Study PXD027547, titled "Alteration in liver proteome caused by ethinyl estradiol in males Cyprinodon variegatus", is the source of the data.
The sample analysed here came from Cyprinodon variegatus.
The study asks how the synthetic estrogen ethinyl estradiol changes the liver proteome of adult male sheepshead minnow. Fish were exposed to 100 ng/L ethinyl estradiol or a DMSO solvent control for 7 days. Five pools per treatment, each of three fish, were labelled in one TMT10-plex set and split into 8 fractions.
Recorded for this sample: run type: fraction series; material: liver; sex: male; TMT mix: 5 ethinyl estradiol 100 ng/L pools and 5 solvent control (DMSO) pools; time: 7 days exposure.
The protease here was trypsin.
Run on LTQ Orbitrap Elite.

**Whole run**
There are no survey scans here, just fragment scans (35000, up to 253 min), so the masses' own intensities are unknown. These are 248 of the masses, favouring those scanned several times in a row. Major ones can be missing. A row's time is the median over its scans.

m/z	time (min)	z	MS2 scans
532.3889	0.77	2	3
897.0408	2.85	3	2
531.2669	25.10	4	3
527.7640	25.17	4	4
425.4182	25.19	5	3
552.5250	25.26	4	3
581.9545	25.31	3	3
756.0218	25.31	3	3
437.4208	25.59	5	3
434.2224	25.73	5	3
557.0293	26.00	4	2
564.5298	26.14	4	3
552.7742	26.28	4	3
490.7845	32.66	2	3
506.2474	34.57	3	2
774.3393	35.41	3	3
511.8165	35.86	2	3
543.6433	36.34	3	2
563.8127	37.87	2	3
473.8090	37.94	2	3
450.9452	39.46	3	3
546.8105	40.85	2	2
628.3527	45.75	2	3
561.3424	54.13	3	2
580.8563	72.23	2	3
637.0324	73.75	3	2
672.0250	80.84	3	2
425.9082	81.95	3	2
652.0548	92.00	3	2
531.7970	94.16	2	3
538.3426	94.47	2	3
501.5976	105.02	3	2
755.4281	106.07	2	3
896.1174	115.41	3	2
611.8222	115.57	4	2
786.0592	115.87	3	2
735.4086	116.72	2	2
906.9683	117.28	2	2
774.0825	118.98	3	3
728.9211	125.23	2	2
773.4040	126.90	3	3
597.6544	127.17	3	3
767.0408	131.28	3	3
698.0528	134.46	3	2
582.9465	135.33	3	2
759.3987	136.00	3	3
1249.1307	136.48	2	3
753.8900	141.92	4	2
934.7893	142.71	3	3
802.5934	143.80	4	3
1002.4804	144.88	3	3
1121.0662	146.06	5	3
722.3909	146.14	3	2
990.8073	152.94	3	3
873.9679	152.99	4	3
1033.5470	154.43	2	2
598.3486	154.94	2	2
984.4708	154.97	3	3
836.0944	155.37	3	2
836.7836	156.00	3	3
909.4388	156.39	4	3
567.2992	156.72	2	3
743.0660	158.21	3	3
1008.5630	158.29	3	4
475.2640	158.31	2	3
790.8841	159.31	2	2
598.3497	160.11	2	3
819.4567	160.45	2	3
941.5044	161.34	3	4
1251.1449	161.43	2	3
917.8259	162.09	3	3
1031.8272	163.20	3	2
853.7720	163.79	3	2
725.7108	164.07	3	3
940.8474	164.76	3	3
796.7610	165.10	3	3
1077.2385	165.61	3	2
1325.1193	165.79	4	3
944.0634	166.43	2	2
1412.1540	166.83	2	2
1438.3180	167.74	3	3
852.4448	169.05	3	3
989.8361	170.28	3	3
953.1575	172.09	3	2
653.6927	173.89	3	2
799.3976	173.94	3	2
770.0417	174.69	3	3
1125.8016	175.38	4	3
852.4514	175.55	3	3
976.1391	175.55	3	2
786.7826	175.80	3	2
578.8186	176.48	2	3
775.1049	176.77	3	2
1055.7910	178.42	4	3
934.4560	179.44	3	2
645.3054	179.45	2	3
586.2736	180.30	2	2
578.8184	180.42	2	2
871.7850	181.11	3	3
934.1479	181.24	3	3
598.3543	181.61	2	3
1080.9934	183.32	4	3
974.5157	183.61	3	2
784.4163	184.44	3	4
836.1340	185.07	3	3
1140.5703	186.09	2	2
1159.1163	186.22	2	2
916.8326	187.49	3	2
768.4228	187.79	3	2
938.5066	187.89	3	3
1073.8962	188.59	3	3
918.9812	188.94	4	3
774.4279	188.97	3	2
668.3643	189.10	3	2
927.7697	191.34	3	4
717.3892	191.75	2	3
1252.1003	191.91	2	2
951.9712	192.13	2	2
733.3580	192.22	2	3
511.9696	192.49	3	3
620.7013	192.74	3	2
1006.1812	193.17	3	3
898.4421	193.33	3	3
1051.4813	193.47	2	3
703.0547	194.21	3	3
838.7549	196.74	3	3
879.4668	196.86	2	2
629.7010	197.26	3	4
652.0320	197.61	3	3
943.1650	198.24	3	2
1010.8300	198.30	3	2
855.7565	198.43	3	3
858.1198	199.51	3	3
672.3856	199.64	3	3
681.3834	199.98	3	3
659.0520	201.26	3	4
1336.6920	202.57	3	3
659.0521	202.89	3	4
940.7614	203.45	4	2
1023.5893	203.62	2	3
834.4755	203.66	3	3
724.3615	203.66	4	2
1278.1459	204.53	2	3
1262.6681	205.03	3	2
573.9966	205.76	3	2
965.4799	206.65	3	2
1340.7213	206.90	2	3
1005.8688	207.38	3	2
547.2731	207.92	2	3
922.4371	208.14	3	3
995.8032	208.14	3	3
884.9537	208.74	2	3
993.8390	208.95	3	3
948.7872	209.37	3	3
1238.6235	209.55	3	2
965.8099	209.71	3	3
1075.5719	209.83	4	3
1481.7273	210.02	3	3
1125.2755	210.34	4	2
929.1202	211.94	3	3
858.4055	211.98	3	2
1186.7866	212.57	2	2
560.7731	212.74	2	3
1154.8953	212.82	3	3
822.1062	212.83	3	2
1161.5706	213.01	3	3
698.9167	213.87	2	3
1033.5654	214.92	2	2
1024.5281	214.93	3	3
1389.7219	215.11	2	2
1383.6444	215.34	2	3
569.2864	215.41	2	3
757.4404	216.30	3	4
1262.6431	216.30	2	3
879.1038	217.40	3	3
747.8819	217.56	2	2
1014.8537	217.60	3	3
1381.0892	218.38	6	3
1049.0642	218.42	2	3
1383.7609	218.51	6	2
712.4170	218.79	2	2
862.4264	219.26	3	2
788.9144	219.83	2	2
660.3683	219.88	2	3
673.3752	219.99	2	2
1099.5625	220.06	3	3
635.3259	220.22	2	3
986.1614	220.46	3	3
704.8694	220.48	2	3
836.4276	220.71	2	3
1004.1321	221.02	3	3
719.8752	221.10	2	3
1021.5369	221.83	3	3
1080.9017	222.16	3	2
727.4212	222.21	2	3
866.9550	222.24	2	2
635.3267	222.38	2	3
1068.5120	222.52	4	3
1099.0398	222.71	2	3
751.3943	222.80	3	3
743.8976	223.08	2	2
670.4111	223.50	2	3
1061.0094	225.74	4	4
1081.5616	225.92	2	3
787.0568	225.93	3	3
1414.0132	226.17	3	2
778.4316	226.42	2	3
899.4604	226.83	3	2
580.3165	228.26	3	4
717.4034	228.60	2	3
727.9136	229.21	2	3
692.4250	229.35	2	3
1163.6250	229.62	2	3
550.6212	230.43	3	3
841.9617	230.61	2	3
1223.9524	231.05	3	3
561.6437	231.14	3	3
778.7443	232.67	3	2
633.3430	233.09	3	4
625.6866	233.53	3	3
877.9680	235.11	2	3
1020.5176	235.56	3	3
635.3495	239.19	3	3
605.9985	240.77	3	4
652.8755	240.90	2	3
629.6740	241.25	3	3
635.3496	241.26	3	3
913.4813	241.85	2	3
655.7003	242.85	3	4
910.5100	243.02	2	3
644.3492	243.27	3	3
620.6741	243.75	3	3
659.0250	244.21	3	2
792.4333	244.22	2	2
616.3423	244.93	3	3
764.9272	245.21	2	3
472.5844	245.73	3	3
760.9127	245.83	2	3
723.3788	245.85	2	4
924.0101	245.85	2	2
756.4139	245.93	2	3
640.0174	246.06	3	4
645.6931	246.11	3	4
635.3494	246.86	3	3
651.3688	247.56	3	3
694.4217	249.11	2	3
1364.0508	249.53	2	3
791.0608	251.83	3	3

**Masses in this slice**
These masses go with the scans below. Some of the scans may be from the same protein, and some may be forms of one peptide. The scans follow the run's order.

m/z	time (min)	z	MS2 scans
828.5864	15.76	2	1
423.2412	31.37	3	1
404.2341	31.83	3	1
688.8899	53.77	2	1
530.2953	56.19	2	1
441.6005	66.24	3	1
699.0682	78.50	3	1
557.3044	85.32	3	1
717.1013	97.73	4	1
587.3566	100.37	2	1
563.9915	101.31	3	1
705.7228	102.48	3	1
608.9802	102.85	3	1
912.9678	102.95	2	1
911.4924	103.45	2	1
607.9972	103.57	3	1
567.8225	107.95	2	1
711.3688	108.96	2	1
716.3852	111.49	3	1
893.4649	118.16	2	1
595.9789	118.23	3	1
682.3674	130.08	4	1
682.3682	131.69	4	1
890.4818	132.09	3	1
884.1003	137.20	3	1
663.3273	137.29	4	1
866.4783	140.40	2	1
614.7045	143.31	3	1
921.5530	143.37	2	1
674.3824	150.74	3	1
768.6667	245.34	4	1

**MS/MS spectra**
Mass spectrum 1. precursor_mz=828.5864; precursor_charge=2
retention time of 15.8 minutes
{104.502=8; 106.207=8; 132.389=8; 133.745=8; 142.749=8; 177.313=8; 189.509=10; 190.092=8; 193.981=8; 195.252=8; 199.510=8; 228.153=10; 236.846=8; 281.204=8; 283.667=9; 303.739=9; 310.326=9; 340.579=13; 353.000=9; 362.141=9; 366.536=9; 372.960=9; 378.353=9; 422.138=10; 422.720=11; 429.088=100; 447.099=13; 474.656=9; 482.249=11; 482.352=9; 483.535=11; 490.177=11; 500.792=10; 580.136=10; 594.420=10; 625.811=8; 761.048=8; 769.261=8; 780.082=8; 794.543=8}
Proposed sequence: no reliable match

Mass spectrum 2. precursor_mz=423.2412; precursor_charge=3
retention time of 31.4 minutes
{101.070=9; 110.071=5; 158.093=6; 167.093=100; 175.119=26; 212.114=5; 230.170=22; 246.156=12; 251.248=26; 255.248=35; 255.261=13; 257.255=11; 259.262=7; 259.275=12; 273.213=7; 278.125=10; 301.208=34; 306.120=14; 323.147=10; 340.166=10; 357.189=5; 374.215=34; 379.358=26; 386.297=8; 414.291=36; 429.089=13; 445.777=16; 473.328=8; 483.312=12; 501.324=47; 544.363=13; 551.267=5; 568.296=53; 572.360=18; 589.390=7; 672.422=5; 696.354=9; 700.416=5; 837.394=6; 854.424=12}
Proposed sequence: (tmt)-ALSAQH(cam)QAR
ID confidence: fairly confident
Source protein: Endoplasmic reticulum chaperone BIP (A0A3Q2EDD4)
Fragment annotation:
- imm. Q, 101.07
- imm. H, 110.07
- y1-NH3, 158.09
- y1, 175.12
- intact tag, 230.17
- y2, 246.16
- a1, 273.21
- b1, 301.21
- int. QH(cam), 323.15
- y5-NH3++, 340.17
- y3-NH3, 357.19
- y3, 374.22
- a2, 386.30
- b2, 414.29
- a3, 473.33
- b3-H2O, 483.31
- b3, 501.32
- a4, 544.36
- y4-NH3, 551.27
- y4, 568.30
- b4, 572.36
- a5, 672.42
- y5, 696.35
- b5, 700.42
- y7-NH3, 837.39
- y7, 854.42

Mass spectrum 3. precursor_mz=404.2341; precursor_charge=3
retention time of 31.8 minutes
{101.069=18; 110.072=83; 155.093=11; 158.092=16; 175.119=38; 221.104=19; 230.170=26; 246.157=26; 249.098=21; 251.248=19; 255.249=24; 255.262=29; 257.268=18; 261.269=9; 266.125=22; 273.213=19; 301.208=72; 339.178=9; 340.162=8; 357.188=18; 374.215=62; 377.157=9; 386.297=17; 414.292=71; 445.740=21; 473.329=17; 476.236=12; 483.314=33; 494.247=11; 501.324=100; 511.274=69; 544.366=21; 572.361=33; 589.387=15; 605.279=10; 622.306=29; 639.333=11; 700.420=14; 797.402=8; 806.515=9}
Relative to scan 2, this peptide measures about 57.02 Da lighter. Shared peaks include scan 2's b1, b2, b3, b4, b5, y1, y2 and y3. Moved by the same mass: scan 2's y4 to 511.27, y5 to 639.33, y7 to 797.40.
Proposed sequence: (tmt)-ALSAQHQAR
ID confidence: confident
Source protein: Endoplasmic reticulum chaperone BIP (A0A3Q2EDD4)
Fragment annotation:
- imm. H, 110.07
- y1-NH3, 158.09
- y1, 175.12
- intact tag, 230.17
- y2, 246.16
- int. QH, 266.13
- a1, 273.21
- b1, 301.21
- y3-NH3, 357.19
- y3, 374.22
- a2, 386.30
- b2, 414.29
- a3, 473.33
- b3-H2O, 483.31
- y4-NH3, 494.25
- b3, 501.32
- y4, 511.27
- a4, 544.37
- b4, 572.36
- y5-NH3, 622.31
- y5, 639.33
- b5, 700.42
- y7, 797.40

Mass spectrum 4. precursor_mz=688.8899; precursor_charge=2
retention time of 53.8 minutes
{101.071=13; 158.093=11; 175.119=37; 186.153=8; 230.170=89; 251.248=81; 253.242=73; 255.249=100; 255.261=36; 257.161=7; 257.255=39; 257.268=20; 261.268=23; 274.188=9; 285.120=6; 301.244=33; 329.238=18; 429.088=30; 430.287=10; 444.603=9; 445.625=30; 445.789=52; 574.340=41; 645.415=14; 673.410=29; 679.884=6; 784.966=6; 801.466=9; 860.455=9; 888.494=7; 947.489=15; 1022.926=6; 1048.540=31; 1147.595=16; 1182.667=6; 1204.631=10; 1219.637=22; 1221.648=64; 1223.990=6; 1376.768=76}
Proposed sequence: (tmt)-VTSGVQSSQVR
ID confidence: confident
Source protein: FGGY carbohydrate kinase domain-containing protein (A0A3Q2GJF6)
Fragment annotation:
- imm. Q, 101.07
- y1-NH3, 158.09
- y1, 175.12
- intact tag, 230.17
- y2-NH3, 257.16
- y2, 274.19
- a1, 301.24
- b1, 329.24
- b2, 430.29
- b4, 574.34
- a5, 645.42
- b5, 673.41
- prec-H2O++, 679.88
- b6, 801.47
- y8, 860.46
- b7, 888.49
- y9, 947.49
- y10, 1048.54
- prec, 1376.77

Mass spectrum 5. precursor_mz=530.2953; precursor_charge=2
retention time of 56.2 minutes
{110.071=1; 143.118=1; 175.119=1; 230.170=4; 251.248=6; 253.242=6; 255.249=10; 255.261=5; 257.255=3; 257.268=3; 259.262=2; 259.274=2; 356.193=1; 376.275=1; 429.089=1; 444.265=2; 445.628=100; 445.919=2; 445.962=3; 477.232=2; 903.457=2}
Proposed sequence: (tmt)-SC(cam)PIPTR
ID confidence: fairly confident
Source protein: Eukaryotic translation initiation factor 4E binding protein 3, like (A0A3Q2G547)
Fragment annotation:
- y1, 175.12
- intact tag, 230.17
- y3-NH3, 356.19
- b2, 477.23

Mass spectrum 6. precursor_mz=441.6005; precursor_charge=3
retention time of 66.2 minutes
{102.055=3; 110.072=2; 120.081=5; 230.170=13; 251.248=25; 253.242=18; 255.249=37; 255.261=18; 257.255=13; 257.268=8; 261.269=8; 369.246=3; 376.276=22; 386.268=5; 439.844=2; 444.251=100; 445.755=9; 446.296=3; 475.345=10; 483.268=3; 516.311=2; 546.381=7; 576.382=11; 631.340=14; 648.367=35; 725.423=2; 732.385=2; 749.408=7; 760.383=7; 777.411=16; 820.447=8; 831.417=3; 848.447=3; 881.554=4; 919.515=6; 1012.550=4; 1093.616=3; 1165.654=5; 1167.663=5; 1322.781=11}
Proposed sequence: (tmt)-RFDEAVK(tmt)
ID confidence: confident
Source protein: ATP-dependent 6-phosphofructokinase (A0A3Q2GNP6)
Fragment annotation:
- imm. E, 102.06
- imm. F, 120.08
- intact tag, 230.17
- y1, 376.28
- b1, 386.27
- y2, 475.35
- b2-NH3, 516.31
- y3, 546.38
- b3-NH3, 631.34
- b3, 648.37
- b4-NH3, 760.38
- b4, 777.41
- a5, 820.45
- b5-NH3, 831.42
- b5, 848.45
- y6-H2O, 919.52
- prec, 1322.78

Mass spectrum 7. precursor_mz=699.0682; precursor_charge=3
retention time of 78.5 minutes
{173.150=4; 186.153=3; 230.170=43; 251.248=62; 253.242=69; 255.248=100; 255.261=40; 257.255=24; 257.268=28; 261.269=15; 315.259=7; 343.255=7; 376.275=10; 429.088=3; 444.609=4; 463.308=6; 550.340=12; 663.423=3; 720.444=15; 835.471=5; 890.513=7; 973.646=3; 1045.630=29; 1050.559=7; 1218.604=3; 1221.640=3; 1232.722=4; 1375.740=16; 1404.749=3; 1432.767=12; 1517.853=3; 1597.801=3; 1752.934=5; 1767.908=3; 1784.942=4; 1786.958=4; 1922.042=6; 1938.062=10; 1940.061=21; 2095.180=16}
Proposed sequence: (tmt)-ITK(tmt)EDSQDGLSSK(tmt)
ID confidence: confident
Source protein: Carcinoembryonic antigen-related cell adhesion molecule 5-like (A0A3Q2FIH0)
Fragment annotation:
- intact tag, 230.17
- a1, 315.26
- b1, 343.26
- y1, 376.28
- y2, 463.31
- y3, 550.34
- y4, 663.42
- y5, 720.44
- y6, 835.47
- b5, 1045.63
- y8, 1050.56
- b8, 1375.74
- b9, 1432.77
- y12, 1752.93
- prec, 2095.18

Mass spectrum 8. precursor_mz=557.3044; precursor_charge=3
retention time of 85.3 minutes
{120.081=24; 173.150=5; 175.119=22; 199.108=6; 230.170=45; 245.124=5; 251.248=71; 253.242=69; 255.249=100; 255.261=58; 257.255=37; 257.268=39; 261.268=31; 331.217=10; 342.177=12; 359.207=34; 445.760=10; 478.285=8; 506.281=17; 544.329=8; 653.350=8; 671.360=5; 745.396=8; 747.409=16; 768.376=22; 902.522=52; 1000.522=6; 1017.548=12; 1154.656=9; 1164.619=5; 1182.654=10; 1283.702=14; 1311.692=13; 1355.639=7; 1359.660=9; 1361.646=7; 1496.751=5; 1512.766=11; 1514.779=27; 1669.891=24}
Proposed sequence: (tmt)-EFFN(deam)GK(tmt)EPSR
ID confidence: confident
Source protein: Endoplasmic reticulum chaperone BIP (A0A3Q2EDD4)
Fragment annotation:
- imm. F, 120.08
- y1, 175.12
- intact tag, 230.17
- y2-NH3, 245.12
- a1, 331.22
- y3-NH3, 342.18
- a2, 478.29
- b2, 506.28
- int. GK(tmt)E, 544.33
- b3, 653.35
- b4, 768.38
- y6, 902.52
- y7-NH3, 1000.52
- y7, 1017.55
- a6, 1154.66
- y8, 1164.62
- b6, 1182.65
- a7, 1283.70
- b7, 1311.69
- prec, 1669.89

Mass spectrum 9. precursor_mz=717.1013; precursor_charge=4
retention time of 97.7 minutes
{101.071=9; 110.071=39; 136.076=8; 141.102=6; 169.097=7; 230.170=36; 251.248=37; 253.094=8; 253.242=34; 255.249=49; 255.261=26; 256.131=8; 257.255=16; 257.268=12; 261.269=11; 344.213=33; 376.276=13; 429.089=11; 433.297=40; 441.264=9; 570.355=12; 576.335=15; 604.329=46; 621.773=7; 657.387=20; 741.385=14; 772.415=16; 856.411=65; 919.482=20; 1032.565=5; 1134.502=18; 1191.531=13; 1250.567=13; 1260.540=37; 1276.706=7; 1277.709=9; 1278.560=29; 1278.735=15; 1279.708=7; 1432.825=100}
Proposed sequence: (tmt)-NPYHDYDGSPASTQALFDSHGK(tmt)
ID confidence: confident
Source protein: Glutathione S-transferase LANCL1 (A0A3Q2CW69)
Fragment annotation:
- imm. Q, 101.07
- imm. H, 110.07
- imm. Y, 136.08
- int. PA-CO, 141.10
- int. PA, 169.10
- intact tag, 230.17
- int. HD, 253.09
- int. SPA, 256.13
- b1, 344.21
- y1, 376.28
- y2, 433.30
- b2, 441.26
- y3, 570.36
- a3, 576.34
- b3, 604.33
- y4, 657.39
- b4, 741.39
- y5, 772.42
- b5, 856.41
- y6, 919.48
- y7, 1032.57
- b7, 1134.50
- b8, 1191.53
- a9, 1250.57
- b9-H2O, 1260.54
- b9, 1278.56

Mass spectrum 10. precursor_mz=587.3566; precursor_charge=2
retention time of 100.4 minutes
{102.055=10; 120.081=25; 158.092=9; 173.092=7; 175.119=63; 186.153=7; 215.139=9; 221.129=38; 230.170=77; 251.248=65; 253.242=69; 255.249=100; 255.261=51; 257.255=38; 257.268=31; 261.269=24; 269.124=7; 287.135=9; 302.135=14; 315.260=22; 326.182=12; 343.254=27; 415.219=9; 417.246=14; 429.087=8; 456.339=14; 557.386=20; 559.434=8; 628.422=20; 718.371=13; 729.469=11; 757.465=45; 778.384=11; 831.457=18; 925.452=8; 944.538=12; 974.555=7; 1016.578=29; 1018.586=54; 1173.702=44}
Proposed sequence: (tmt)-LITAEIER
ID confidence: confident
Source protein: KH domain-containing, RNA-binding, signal transduction-associated protein 1 (A0A3Q2FUE2)
Fragment annotation:
- imm. E, 102.06
- y1-NH3, 158.09
- y1, 175.12
- intact tag, 230.17
- y2-NH3, 287.14
- int. TAE, 302.14
- a1, 315.26
- b1, 343.25
- int. ITAE, 415.22
- y3, 417.25
- b2, 456.34
- b3, 557.39
- b4, 628.42
- y6, 718.37
- a5, 729.47
- b5, 757.47
- y7, 831.46
- prec, 1173.70

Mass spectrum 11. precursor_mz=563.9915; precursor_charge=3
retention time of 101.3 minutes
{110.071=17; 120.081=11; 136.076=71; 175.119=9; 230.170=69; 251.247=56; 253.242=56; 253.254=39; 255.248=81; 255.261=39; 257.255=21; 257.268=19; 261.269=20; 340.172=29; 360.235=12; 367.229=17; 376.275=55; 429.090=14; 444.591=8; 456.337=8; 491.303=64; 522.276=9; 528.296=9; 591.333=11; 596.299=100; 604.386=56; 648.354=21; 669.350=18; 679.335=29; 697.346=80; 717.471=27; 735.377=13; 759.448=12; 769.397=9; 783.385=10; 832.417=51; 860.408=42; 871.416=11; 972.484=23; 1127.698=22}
Proposed sequence: (tmt)-HGGDTYLLLDK(tmt)
ID confidence: confident
Source protein: Deoxyribonuclease-2-alpha (A0A3Q2EH83)
Fragment annotation:
- imm. H, 110.07
- imm. Y, 136.08
- intact tag, 230.17
- b5-H2O++, 340.17
- b1, 367.23
- y1, 376.28
- y2, 491.30
- b9-H2O++, 591.33
- b4, 596.30
- y3, 604.39
- a5, 669.35
- b5-H2O, 679.34
- b5, 697.35
- y4, 717.47
- a6, 832.42
- b6, 860.41

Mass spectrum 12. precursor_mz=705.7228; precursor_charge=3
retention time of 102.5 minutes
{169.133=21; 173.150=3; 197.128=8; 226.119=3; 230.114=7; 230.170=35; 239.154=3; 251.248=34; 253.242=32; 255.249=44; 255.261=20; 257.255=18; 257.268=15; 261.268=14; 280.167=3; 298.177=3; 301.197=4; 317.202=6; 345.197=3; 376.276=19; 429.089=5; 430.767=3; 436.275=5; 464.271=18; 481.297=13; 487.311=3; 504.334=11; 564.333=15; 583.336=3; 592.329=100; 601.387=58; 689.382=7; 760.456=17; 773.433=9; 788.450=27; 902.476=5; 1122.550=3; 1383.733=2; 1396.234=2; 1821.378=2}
Proposed sequence: (tmt)-SFQPVPVTQEGDPQK(tmt)
ID confidence: confident
Source protein: FGGY carbohydrate kinase domain-containing protein (A0A3Q2GJF6)
Fragment annotation:
- int. PV-CO, 169.13
- int. PV, 197.13
- int. QP, 226.12
- int. TQ, 230.11
- intact tag, 230.17
- int. PVT-H2O, 280.17
- int. PVT, 298.18
- y3++, 301.20
- b1, 317.20
- y1, 376.28
- a2, 436.28
- b2, 464.27
- y2-NH3, 487.31
- y2, 504.33
- a3, 564.33
- b3, 592.33
- y3, 601.39
- b4, 689.38
- a5, 760.46
- y5, 773.43
- b5, 788.45
- y6, 902.48

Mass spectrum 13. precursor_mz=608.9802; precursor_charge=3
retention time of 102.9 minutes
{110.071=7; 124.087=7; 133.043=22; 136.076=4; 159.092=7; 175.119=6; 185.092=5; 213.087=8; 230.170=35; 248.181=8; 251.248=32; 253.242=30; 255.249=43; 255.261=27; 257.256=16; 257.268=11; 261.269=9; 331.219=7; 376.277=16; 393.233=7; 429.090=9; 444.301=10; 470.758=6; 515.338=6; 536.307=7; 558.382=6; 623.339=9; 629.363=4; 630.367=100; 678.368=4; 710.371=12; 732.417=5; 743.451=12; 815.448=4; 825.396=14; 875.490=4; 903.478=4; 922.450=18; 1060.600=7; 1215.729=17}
Proposed sequence: (tmt)-TIADLC(cam)PDSSC(cam)K(tmt)
ID confidence: confident
Source protein: Catenin alpha-1 (A0A3Q2E4V1)
Fragment annotation:
- imm. C(cam), 133.04
- intact tag, 230.17
- b1, 331.22
- y1, 376.28
- b2, 444.30
- b3, 515.34
- y2, 536.31
- y3, 623.34
- b4, 630.37
- y4, 710.37
- b5, 743.45
- y5, 825.40
- a6, 875.49
- b6, 903.48
- y6, 922.45

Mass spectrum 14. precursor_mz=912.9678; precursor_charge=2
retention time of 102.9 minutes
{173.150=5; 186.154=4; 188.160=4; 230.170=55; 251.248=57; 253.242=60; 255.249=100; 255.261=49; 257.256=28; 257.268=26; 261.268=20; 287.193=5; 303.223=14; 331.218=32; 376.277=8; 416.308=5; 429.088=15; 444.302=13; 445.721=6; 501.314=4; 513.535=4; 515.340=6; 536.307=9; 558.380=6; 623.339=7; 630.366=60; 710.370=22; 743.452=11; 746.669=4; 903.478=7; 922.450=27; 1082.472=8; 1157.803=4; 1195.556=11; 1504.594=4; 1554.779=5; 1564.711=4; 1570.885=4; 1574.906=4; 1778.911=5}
Same neutral mass as scan 13, at another charge and at about the same time. The peaks in common include that scan's b4, b5, b6, y1, y2, y3, y4 and y6.
Proposed sequence: (tmt)-TIADLC(cam)PDSSC(cam)K(tmt)
ID confidence: confident
Source protein: Catenin alpha-1 (A0A3Q2E4V1)
Fragment annotation:
- intact tag, 230.17
- a1, 303.22
- b1, 331.22
- y1, 376.28
- a2, 416.31
- b2, 444.30
- b3, 515.34
- y2, 536.31
- y3, 623.34
- b4, 630.37
- y4, 710.37
- b5, 743.45
- b6, 903.48
- y6, 922.45
- y7, 1082.47
- y8, 1195.56

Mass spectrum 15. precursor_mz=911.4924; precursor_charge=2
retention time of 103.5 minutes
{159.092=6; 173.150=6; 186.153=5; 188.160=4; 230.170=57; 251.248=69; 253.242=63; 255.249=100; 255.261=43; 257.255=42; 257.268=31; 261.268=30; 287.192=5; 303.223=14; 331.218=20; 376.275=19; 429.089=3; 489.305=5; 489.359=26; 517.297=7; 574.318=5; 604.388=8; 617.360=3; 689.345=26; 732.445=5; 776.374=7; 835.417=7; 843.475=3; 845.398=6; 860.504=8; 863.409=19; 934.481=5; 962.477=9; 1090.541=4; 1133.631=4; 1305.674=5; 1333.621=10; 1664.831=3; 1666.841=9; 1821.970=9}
Proposed sequence: (tmt)-TWGDSSVQQDIK(tmt)
ID confidence: confident
Source protein: Endoplasmic reticulum chaperone BIP (A0A3Q2EDD4)
Fragment annotation:
- imm. W, 159.09
- intact tag, 230.17
- a1, 303.22
- b1, 331.22
- y1, 376.28
- a2, 489.31
- y2, 489.36
- b2, 517.30
- b3, 574.32
- y3, 604.39
- b4, 689.35
- y4, 732.45
- b5, 776.37
- a6, 835.42
- y5-NH3, 843.48
- b6-H2O, 845.40
- y5, 860.50
- b6, 863.41
- a7, 934.48
- b7, 962.48
- b8, 1090.54
- y8, 1133.63
- y10, 1305.67
- b10, 1333.62
- prec, 1821.97

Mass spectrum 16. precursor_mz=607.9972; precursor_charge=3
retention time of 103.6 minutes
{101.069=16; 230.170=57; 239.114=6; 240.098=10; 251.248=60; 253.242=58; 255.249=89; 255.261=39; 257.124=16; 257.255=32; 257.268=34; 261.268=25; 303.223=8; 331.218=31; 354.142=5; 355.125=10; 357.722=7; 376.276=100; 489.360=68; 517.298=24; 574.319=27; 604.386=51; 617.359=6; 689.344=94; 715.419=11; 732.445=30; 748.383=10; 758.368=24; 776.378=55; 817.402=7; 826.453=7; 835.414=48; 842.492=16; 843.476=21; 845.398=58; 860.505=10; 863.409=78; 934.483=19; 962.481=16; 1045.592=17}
The same neutral mass as scan 15, in a different charge state and at about the same time. Recurring here: scan 15's b5, b6, b7, y1, y2, y3, y4 and y5.
Proposed sequence: (tmt)-TWGDSSVQQDIK(tmt)
ID confidence: confident
Source protein: Endoplasmic reticulum chaperone BIP (A0A3Q2EDD4)
Fragment annotation:
- intact tag, 230.17
- int. QQ, 257.12
- a1, 303.22
- b1, 331.22
- y4-H2O++, 357.72
- y1, 376.28
- y2, 489.36
- b2, 517.30
- b3, 574.32
- y3, 604.39
- b4, 689.34
- y4-NH3, 715.42
- y4, 732.45
- a5, 748.38
- b5-H2O, 758.37
- b5, 776.38
- a6, 835.41
- y5-H2O, 842.49
- y5-NH3, 843.48
- b6-H2O, 845.40
- y5, 860.51
- b6, 863.41
- a7, 934.48
- b7, 962.48

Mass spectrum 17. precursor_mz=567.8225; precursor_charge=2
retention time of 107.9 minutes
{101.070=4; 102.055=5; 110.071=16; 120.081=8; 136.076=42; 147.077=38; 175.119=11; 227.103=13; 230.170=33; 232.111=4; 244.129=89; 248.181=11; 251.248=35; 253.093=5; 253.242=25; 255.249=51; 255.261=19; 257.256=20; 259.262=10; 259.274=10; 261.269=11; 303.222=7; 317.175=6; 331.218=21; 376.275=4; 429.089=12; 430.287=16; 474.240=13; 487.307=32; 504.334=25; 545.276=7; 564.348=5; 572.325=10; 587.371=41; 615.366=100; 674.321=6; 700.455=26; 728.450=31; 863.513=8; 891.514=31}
Proposed sequence: (tmt)-TVGQLYPQ
ID confidence: confident
Source protein: Deoxyribonuclease-2-alpha (A0A3Q2EH83)
Fragment annotation:
- imm. Q, 101.07
- imm. Y, 136.08
- y1, 147.08
- y2-NH3, 227.10
- intact tag, 230.17
- y2, 244.13
- a1, 303.22
- b1, 331.22
- b2, 430.29
- b3, 487.31
- a4, 587.37
- b4, 615.37
- a5, 700.46
- b5, 728.45
- b6, 891.51

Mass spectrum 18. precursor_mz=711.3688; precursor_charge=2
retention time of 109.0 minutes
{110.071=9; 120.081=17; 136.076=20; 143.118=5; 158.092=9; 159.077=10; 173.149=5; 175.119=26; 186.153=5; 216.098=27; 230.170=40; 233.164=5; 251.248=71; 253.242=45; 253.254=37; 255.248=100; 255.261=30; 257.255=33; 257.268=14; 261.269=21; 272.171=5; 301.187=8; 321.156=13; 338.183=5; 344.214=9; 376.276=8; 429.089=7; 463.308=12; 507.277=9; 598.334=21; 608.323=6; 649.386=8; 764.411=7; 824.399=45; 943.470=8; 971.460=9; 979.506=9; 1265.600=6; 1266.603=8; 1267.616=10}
Proposed sequence: (tmt)-NYTTDFIYR
ID confidence: confident
Source protein: ATP-dependent 6-phosphofructokinase (A0A3Q2GNP6)
Fragment annotation:
- imm. F, 120.08
- imm. Y, 136.08
- y1-NH3, 158.09
- y1, 175.12
- intact tag, 230.17
- y2-NH3, 321.16
- y2, 338.18
- b1, 344.21
- b2, 507.28
- y4, 598.33
- b3, 608.32
- b5, 824.40
- a6, 943.47
- b6, 971.46

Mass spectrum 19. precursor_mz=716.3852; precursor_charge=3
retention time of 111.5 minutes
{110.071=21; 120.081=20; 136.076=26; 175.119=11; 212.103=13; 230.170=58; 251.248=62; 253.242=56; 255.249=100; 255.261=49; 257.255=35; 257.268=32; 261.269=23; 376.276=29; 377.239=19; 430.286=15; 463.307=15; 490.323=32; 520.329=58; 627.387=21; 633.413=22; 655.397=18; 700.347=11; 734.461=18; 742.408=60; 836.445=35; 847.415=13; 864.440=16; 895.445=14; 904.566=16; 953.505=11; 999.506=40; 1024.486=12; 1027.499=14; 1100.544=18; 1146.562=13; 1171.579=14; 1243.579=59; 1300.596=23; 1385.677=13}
Proposed sequence: (tmt)-DRESFYTN(deam)GLTLGSK(tmt)
ID confidence: confident
Source protein: Profilin (A0A3Q2CN37)
Fragment annotation:
- imm. F, 120.08
- imm. Y, 136.08
- intact tag, 230.17
- y1, 376.28
- y2, 463.31
- y3, 520.33
- y4, 633.41
- b4-NH3, 700.35
- y5, 734.46
- a5, 836.45
- b5-NH3, 847.42
- b5, 864.44
- y7, 904.57
- a6, 999.51
- b6, 1027.50
- b8, 1243.58
- b9, 1300.60

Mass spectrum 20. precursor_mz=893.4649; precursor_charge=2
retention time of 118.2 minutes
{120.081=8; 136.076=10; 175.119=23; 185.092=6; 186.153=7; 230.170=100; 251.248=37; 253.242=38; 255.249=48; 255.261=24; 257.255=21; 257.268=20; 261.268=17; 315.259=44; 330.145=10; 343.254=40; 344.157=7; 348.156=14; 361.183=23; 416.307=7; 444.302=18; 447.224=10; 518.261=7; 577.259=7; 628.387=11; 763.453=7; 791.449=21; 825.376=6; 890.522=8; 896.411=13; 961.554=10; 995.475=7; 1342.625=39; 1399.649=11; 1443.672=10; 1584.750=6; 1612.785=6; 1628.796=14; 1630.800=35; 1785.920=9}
Proposed sequence: (tmt)-ITPSYVAFTSEGER
ID confidence: confident
Source protein: Endoplasmic reticulum chaperone BIP (A0A3Q2EDD4)
Fragment annotation:
- imm. F, 120.08
- imm. Y, 136.08
- y1, 175.12
- int. PS, 185.09
- intact tag, 230.17
- a1, 315.26
- int. PSY-H2O, 330.15
- b1, 343.25
- y3-NH3, 344.16
- int. PSY, 348.16
- y3, 361.18
- a2, 416.31
- b2, 444.30
- int. PSYV, 447.22
- int. PSYVA, 518.26
- y5, 577.26
- b4, 628.39
- a5, 763.45
- b5, 791.45
- y7, 825.38
- b6, 890.52
- y8, 896.41
- b7, 961.55
- y9, 995.48
- y12, 1342.63
- y13, 1443.67
- prec, 1785.92

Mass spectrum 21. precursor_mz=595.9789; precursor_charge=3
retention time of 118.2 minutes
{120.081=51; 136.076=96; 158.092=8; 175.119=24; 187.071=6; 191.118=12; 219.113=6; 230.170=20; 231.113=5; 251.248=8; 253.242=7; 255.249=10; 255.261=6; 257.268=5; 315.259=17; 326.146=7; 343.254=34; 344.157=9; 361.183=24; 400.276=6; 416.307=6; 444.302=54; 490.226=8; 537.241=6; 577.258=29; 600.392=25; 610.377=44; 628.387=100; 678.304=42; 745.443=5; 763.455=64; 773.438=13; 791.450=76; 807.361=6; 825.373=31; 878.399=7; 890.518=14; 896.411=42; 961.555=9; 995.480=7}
The same neutral mass as scan 20, at another charge and at about the same time. Shared peaks include scan 20's b6, b7, y1, y3, y5, y7, y8 and y9.
Proposed sequence: (tmt)-ITPSYVAFTSEGER
ID confidence: confident
Source protein: Endoplasmic reticulum chaperone BIP (A0A3Q2EDD4)
Fragment annotation:
- imm. F, 120.08
- imm. Y, 136.08
- y1-NH3, 158.09
- y1, 175.12
- int. EG, 187.07
- int. AF-CO, 191.12
- int. AF, 219.11
- intact tag, 230.17
- a1, 315.26
- b1, 343.25
- y3-NH3, 344.16
- y3, 361.18
- a2, 416.31
- b2, 444.30
- y4, 490.23
- y5, 577.26
- a4, 600.39
- b4-H2O, 610.38
- b4, 628.39
- y6, 678.30
- a5, 763.46
- b5-H2O, 773.44
- b5, 791.45
- y7-H2O, 807.36
- y7, 825.37
- y8-H2O, 878.40
- b6, 890.52
- y8, 896.41
- b7, 961.56
- y9, 995.48

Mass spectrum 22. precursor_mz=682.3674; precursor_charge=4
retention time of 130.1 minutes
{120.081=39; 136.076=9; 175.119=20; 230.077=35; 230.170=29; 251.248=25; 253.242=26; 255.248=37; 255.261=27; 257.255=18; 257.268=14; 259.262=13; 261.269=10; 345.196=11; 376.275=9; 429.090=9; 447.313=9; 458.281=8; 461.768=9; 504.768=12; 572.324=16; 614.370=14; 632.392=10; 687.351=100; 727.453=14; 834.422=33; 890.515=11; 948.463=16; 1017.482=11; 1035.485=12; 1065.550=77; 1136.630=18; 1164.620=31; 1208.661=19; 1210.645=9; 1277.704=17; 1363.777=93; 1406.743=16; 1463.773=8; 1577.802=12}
Proposed sequence: (tmt)-LGEH(cam)NIDVLEGNEQFINAAK(tmt)
ID confidence: doubtful
Source protein: Trypsin (P00761, Sus scrofa), a common contaminant, if the peptide is right
Fragment annotation:
- imm. F, 120.08
- intact tag, 230.17
- y1, 376.28
- y2, 447.31
- y4, 632.39
- b7, 1065.55
- a8, 1136.63
- b8, 1164.62
- b9, 1277.70
- b10, 1406.74
- b11, 1463.77
- b12, 1577.80

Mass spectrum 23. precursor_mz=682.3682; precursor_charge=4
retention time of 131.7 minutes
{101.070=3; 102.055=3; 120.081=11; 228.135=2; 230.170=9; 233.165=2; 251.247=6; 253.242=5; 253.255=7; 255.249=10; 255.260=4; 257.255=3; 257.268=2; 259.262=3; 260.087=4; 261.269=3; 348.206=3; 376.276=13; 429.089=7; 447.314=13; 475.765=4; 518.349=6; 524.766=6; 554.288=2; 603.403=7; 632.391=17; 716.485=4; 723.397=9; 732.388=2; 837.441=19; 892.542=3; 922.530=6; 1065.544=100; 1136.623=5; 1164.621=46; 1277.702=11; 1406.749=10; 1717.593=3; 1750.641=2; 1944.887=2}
Proposed sequence: (tmt)-LGEH(cam)NIDVLEGNEQFINAAK(tmt)
ID confidence: leaning
Source protein: Trypsin (P00761, Sus scrofa), a common contaminant, if the peptide is right
Fragment annotation:
- imm. Q, 101.07
- imm. E, 102.06
- imm. F, 120.08
- int. NI, 228.14
- intact tag, 230.17
- y1, 376.28
- y2, 447.31
- b6++, 475.77
- y3, 518.35
- b7-NH3++, 524.77
- y4, 632.39
- b4, 723.40
- b11++, 732.39
- b5, 837.44
- y6, 892.54
- b7, 1065.54
- a8, 1136.62
- b8, 1164.62
- b9, 1277.70
- b10, 1406.75

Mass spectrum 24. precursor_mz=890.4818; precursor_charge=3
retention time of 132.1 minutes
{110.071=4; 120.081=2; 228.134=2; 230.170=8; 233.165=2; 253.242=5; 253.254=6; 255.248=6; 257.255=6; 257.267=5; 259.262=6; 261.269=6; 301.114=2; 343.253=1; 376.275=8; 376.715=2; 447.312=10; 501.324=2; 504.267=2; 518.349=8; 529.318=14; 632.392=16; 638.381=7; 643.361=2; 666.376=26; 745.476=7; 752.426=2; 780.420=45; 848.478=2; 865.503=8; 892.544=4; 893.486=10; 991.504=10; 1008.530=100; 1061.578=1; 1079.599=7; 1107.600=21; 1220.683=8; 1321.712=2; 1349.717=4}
Proposed sequence: (tmt)-LGEHNIDVLEGNEQFINAAK(tmt)
ID confidence: confident
Source protein: Trypsin (P00761, Sus scrofa), a common contaminant
Fragment annotation:
- imm. H, 110.07
- imm. F, 120.08
- int. NI, 228.13
- intact tag, 230.17
- int. EGN, 301.11
- b1, 343.25
- y1, 376.28
- y2, 447.31
- a3, 501.32
- y3, 518.35
- b3, 529.32
- y4, 632.39
- a4, 638.38
- b4, 666.38
- y5, 745.48
- a5, 752.43
- b5, 780.42
- y6, 892.54
- b7-NH3, 991.50
- b7, 1008.53
- a8, 1079.60
- b8, 1107.60
- b9, 1220.68
- b10, 1349.72

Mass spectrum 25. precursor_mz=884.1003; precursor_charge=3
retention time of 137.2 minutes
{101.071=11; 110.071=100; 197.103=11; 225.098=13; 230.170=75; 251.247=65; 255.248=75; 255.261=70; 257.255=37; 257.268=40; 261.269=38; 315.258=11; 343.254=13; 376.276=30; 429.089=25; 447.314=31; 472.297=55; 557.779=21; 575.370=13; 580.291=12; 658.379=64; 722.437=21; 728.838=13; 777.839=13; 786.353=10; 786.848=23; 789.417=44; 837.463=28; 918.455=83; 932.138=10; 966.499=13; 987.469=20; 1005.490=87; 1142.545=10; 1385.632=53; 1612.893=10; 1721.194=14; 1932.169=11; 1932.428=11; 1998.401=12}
Proposed sequence: (tmt)-IEWMESHQDADLEDFQAK(tmt)
ID confidence: confident
Source protein: Endoplasmic reticulum chaperone BIP (A0A3Q2EDD4)
Fragment annotation:
- imm. Q, 101.07
- imm. H, 110.07
- int. SH-CO, 197.10
- int. SH, 225.10
- intact tag, 230.17
- a1, 315.26
- b1, 343.25
- y1, 376.28
- y2, 447.31
- b2, 472.30
- y3, 575.37
- b3, 658.38
- y4, 722.44
- b10++, 728.84
- b11-NH3++, 777.84
- b11++, 786.35
- b4, 789.42
- y5, 837.46
- b5, 918.46
- y6, 966.50
- b6-H2O, 987.47
- b6, 1005.49
- b7, 1142.55
- b9, 1385.63

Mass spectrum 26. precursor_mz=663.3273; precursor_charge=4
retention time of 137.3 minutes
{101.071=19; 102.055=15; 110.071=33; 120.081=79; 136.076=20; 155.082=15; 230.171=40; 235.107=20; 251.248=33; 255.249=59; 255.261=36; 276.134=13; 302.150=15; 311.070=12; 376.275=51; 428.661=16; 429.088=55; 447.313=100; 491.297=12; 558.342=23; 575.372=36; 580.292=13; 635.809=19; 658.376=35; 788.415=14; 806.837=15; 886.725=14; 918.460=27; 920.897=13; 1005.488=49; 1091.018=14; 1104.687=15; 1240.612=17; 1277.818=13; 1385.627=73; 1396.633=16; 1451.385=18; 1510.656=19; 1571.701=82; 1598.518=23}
Same neutral mass as scan 25, in a different charge state and at about the same time. Recurring here: that scan's b3, b5, b6, b9, y1, y2 and y3.
Proposed sequence: (tmt)-IEWMESHQDADLEDFQAK(tmt)
ID confidence: confident
Source protein: Endoplasmic reticulum chaperone BIP (A0A3Q2EDD4)
Fragment annotation:
- imm. Q, 101.07
- imm. E, 102.06
- imm. H, 110.07
- imm. F, 120.08
- intact tag, 230.17
- int. FQ, 276.13
- y1, 376.28
- y2, 447.31
- y3-NH3, 558.34
- y3, 575.37
- b8++, 635.81
- b3, 658.38
- b5, 918.46
- b6, 1005.49
- b9, 1385.63
- b11, 1571.70

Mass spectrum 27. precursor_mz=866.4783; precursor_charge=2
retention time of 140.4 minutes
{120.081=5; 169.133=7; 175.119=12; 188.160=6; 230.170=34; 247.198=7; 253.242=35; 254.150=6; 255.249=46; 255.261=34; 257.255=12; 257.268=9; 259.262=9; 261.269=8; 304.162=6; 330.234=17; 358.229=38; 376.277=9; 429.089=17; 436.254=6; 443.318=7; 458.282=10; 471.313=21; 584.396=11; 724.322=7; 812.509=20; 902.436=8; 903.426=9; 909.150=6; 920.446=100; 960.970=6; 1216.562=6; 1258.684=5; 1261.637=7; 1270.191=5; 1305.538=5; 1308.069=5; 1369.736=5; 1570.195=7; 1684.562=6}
Proposed sequence: (tmt)-QIILDPVGFSEER
ID confidence: confident
Source protein: Catenin alpha-1 (A0A3Q2E4V1)
Fragment annotation:
- imm. F, 120.08
- y1, 175.12
- intact tag, 230.17
- int. PVG, 254.15
- y2, 304.16
- a1, 330.23
- b1, 358.23
- a2, 443.32
- b2, 471.31
- b3, 584.40
- y6, 724.32
- b5, 812.51
- y8-H2O, 902.44
- y8-NH3, 903.43
- y8, 920.45
- y11, 1261.64

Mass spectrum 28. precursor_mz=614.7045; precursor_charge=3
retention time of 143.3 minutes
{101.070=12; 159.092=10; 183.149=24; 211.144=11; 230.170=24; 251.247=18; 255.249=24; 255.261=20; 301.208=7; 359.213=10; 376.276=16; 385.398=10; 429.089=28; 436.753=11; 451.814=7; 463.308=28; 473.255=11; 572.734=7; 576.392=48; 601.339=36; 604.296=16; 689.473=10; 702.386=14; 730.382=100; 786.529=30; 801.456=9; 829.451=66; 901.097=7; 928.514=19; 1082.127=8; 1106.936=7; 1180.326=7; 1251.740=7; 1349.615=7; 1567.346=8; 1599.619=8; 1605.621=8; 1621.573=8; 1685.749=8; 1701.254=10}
Proposed sequence: (tmt)-ELEEVVQPIISK(tmt)
ID confidence: confident
Source protein: Endoplasmic reticulum chaperone BIP (A0A3Q2EDD4)
Fragment annotation:
- imm. Q, 101.07
- int. PI-CO, 183.15
- int. PI, 211.14
- intact tag, 230.17
- b1, 359.21
- y1, 376.28
- y2, 463.31
- y3, 576.39
- b3, 601.34
- y4, 689.47
- a4, 702.39
- b4, 730.38
- y5, 786.53
- a5, 801.46
- b5, 829.45
- b6, 928.51

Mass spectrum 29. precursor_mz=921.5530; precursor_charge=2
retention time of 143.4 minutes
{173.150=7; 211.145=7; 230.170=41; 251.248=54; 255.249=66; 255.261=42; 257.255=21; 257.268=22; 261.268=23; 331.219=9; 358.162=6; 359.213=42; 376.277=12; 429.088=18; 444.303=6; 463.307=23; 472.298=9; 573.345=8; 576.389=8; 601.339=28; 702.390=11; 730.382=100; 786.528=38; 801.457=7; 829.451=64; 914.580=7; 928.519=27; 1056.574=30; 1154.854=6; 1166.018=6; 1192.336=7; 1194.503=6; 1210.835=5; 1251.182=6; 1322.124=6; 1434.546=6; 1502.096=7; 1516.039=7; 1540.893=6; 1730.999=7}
Same neutral mass as scan 28, in a different charge state and at about the same time. The peaks in common include scan 28's b3, b4, b5, b6, y1, y2, y3 and y5.
Proposed sequence: (tmt)-ELEEVVQPIISK(tmt)
ID confidence: confident
Source protein: Endoplasmic reticulum chaperone BIP (A0A3Q2EDD4)
Fragment annotation:
- int. PI, 211.15
- intact tag, 230.17
- a1, 331.22
- int. EEV, 358.16
- b1, 359.21
- y1, 376.28
- a2, 444.30
- y2, 463.31
- b2, 472.30
- a3, 573.35
- y3, 576.39
- b3, 601.34
- a4, 702.39
- b4, 730.38
- y5, 786.53
- a5, 801.46
- b5, 829.45
- y6, 914.58
- b6, 928.52
- b7, 1056.57

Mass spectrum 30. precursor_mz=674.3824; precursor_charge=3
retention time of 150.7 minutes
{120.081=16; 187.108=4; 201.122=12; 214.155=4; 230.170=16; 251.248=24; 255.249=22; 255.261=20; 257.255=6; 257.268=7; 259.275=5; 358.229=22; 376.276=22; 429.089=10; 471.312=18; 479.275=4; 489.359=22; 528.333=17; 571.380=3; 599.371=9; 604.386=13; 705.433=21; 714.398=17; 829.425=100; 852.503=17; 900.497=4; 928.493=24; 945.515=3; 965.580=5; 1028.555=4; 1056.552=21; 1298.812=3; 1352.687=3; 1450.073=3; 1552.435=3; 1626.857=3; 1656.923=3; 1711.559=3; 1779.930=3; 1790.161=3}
Proposed sequence: (tmt)-QIGADDVQIFTDIK(tmt)
ID confidence: confident
Source protein: Zgc:162297 (A0A3Q2DG21)
Fragment annotation:
- imm. F, 120.08
- intact tag, 230.17
- b1, 358.23
- y1, 376.28
- b2, 471.31
- y2, 489.36
- b3, 528.33
- a4, 571.38
- b4, 599.37
- y3, 604.39
- y4, 705.43
- b5, 714.40
- b6, 829.43
- y5, 852.50
- a7, 900.50
- b7, 928.49
- y6, 965.58
- a8, 1028.56
- b8, 1056.55

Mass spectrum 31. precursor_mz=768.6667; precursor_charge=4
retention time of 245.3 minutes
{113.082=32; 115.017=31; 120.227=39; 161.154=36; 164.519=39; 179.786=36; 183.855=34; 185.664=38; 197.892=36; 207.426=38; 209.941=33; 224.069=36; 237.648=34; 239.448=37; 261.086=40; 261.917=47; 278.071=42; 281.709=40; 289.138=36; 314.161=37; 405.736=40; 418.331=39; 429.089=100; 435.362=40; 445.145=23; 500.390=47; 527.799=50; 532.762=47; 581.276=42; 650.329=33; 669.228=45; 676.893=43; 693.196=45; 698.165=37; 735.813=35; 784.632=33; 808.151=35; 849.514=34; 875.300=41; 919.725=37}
Proposed sequence: (tmt)-RFNPC(cam)C(cam)LLSPPPPPLFPPPPSLWR
ID confidence: doubtful
Lower-ranked matches: (tmt)-FPTATASASSAHANTSQSTGK(tmt)FSK(tmt) (doubtful)
Source protein: Collagen-like tail subunit (single strand of homotrimer) of asymmetric acetylcholinesterase (A0A3Q2E5I6), if the peptide is right
Fragment annotation, assuming the first:
- y3++, 237.65
- b6++, 532.76

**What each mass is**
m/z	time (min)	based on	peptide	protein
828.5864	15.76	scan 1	unknown	-
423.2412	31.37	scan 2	(tmt)-ALSAQH(cam)QAR	Endoplasmic reticulum chaperone BIP (A0A3Q2EDD4)
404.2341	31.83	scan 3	(tmt)-ALSAQHQAR	Endoplasmic reticulum chaperone BIP (A0A3Q2EDD4)
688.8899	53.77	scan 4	(tmt)-VTSGVQSSQVR	FGGY carbohydrate kinase domain-containing protein (A0A3Q2GJF6)
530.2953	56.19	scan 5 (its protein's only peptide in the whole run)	(tmt)-SC(cam)PIPTR	Eukaryotic translation initiation factor 4E binding protein 3, like (A0A3Q2G547) (rests on one peptide)
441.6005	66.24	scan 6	(tmt)-RFDEAVK(tmt)	ATP-dependent 6-phosphofructokinase (A0A3Q2GNP6)
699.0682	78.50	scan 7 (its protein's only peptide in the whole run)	(tmt)-ITK(tmt)EDSQDGLSSK(tmt)	Carcinoembryonic antigen-related cell adhesion molecule 5-like (A0A3Q2FIH0) (rests on one peptide)
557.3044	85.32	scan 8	(tmt)-EFFN(deam)GK(tmt)EPSR	Endoplasmic reticulum chaperone BIP (A0A3Q2EDD4)
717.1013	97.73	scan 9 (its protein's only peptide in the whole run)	(tmt)-NPYHDYDGSPASTQALFDSHGK(tmt)	Glutathione S-transferase LANCL1 (A0A3Q2CW69) (rests on one peptide)
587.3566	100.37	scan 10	(tmt)-LITAEIER	KH domain-containing, RNA-binding, signal transduction-associated protein 1 (A0A3Q2FUE2)
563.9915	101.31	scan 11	(tmt)-HGGDTYLLLDK(tmt)	Deoxyribonuclease-2-alpha (A0A3Q2EH83)
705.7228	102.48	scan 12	(tmt)-SFQPVPVTQEGDPQK(tmt)	FGGY carbohydrate kinase domain-containing protein (A0A3Q2GJF6)
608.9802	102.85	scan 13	(tmt)-TIADLC(cam)PDSSC(cam)K(tmt)	Catenin alpha-1 (A0A3Q2E4V1)
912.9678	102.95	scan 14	(tmt)-TIADLC(cam)PDSSC(cam)K(tmt)	Catenin alpha-1 (A0A3Q2E4V1)
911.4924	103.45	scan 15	(tmt)-TWGDSSVQQDIK(tmt)	Endoplasmic reticulum chaperone BIP (A0A3Q2EDD4)
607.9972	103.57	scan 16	(tmt)-TWGDSSVQQDIK(tmt)	Endoplasmic reticulum chaperone BIP (A0A3Q2EDD4)
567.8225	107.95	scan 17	(tmt)-TVGQLYPQ	Deoxyribonuclease-2-alpha (A0A3Q2EH83)
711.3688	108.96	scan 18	(tmt)-NYTTDFIYR	ATP-dependent 6-phosphofructokinase (A0A3Q2GNP6)
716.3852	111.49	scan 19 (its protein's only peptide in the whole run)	(tmt)-DRESFYTN(deam)GLTLGSK(tmt)	Profilin (A0A3Q2CN37) (rests on one peptide)
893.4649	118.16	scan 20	(tmt)-ITPSYVAFTSEGER	Endoplasmic reticulum chaperone BIP (A0A3Q2EDD4)
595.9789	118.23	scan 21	(tmt)-ITPSYVAFTSEGER	Endoplasmic reticulum chaperone BIP (A0A3Q2EDD4)
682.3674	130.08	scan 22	(tmt)-LGEH(cam)NIDVLEGNEQFINAAK(tmt) (only a guess)	Trypsin (P00761) of Sus scrofa, a contaminant, if the peptide is right
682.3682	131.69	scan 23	(tmt)-LGEH(cam)NIDVLEGNEQFINAAK(tmt) (uncertain)	Trypsin (P00761) of Sus scrofa, a contaminant, if the peptide is right
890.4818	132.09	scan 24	(tmt)-LGEHNIDVLEGNEQFINAAK(tmt)	Trypsin (P00761) of Sus scrofa, a contaminant
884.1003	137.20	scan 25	(tmt)-IEWMESHQDADLEDFQAK(tmt)	Endoplasmic reticulum chaperone BIP (A0A3Q2EDD4)
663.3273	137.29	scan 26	(tmt)-IEWMESHQDADLEDFQAK(tmt)	Endoplasmic reticulum chaperone BIP (A0A3Q2EDD4)
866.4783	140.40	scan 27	(tmt)-QIILDPVGFSEER	Catenin alpha-1 (A0A3Q2E4V1)
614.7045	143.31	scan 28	(tmt)-ELEEVVQPIISK(tmt)	Endoplasmic reticulum chaperone BIP (A0A3Q2EDD4)
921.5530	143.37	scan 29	(tmt)-ELEEVVQPIISK(tmt)	Endoplasmic reticulum chaperone BIP (A0A3Q2EDD4)
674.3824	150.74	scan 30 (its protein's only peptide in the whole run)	(tmt)-QIGADDVQIFTDIK(tmt)	Zgc:162297 (A0A3Q2DG21) (rests on one peptide)
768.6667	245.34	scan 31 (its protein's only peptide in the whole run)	(tmt)-RFNPC(cam)C(cam)LLSPPPPPLFPPPPSLWR (only a guess)	Collagen-like tail subunit (single strand of homotrimer) of asymmetric acetylcholinesterase (A0A3Q2E5I6), if the peptide is right (rests on one peptide)

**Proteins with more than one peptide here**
- Scans 2, 3, 8, 15, 16, 20, 21, 25, 26, 28 and 29: 6 peptides of Endoplasmic reticulum chaperone BIP (A0A3Q2EDD4). These scans cover residues 59-72, 100-111, 296-304, 375-384, 600-617 and 620-631 of its 652 residues.
- Scans 4 and 12: 2 peptides of FGGY carbohydrate kinase domain-containing protein (A0A3Q2GJF6). These scans cover residues 63-73 and 89-103 of its 550 residues.
- Scans 6 and 18: 2 peptides of ATP-dependent 6-phosphofructokinase (A0A3Q2GNP6). These scans cover residues 366-372 and 633-641 of its 780 residues.
- Scans 11 and 17: 2 peptides of Deoxyribonuclease-2-alpha (A0A3Q2EH83). These scans cover residues 49-59 and 81-88 of its 378 residues.
- Scans 13, 14 and 27: 2 peptides of Catenin alpha-1 (A0A3Q2E4V1). These scans cover residues 288-300 and 762-773 of its 907 residues.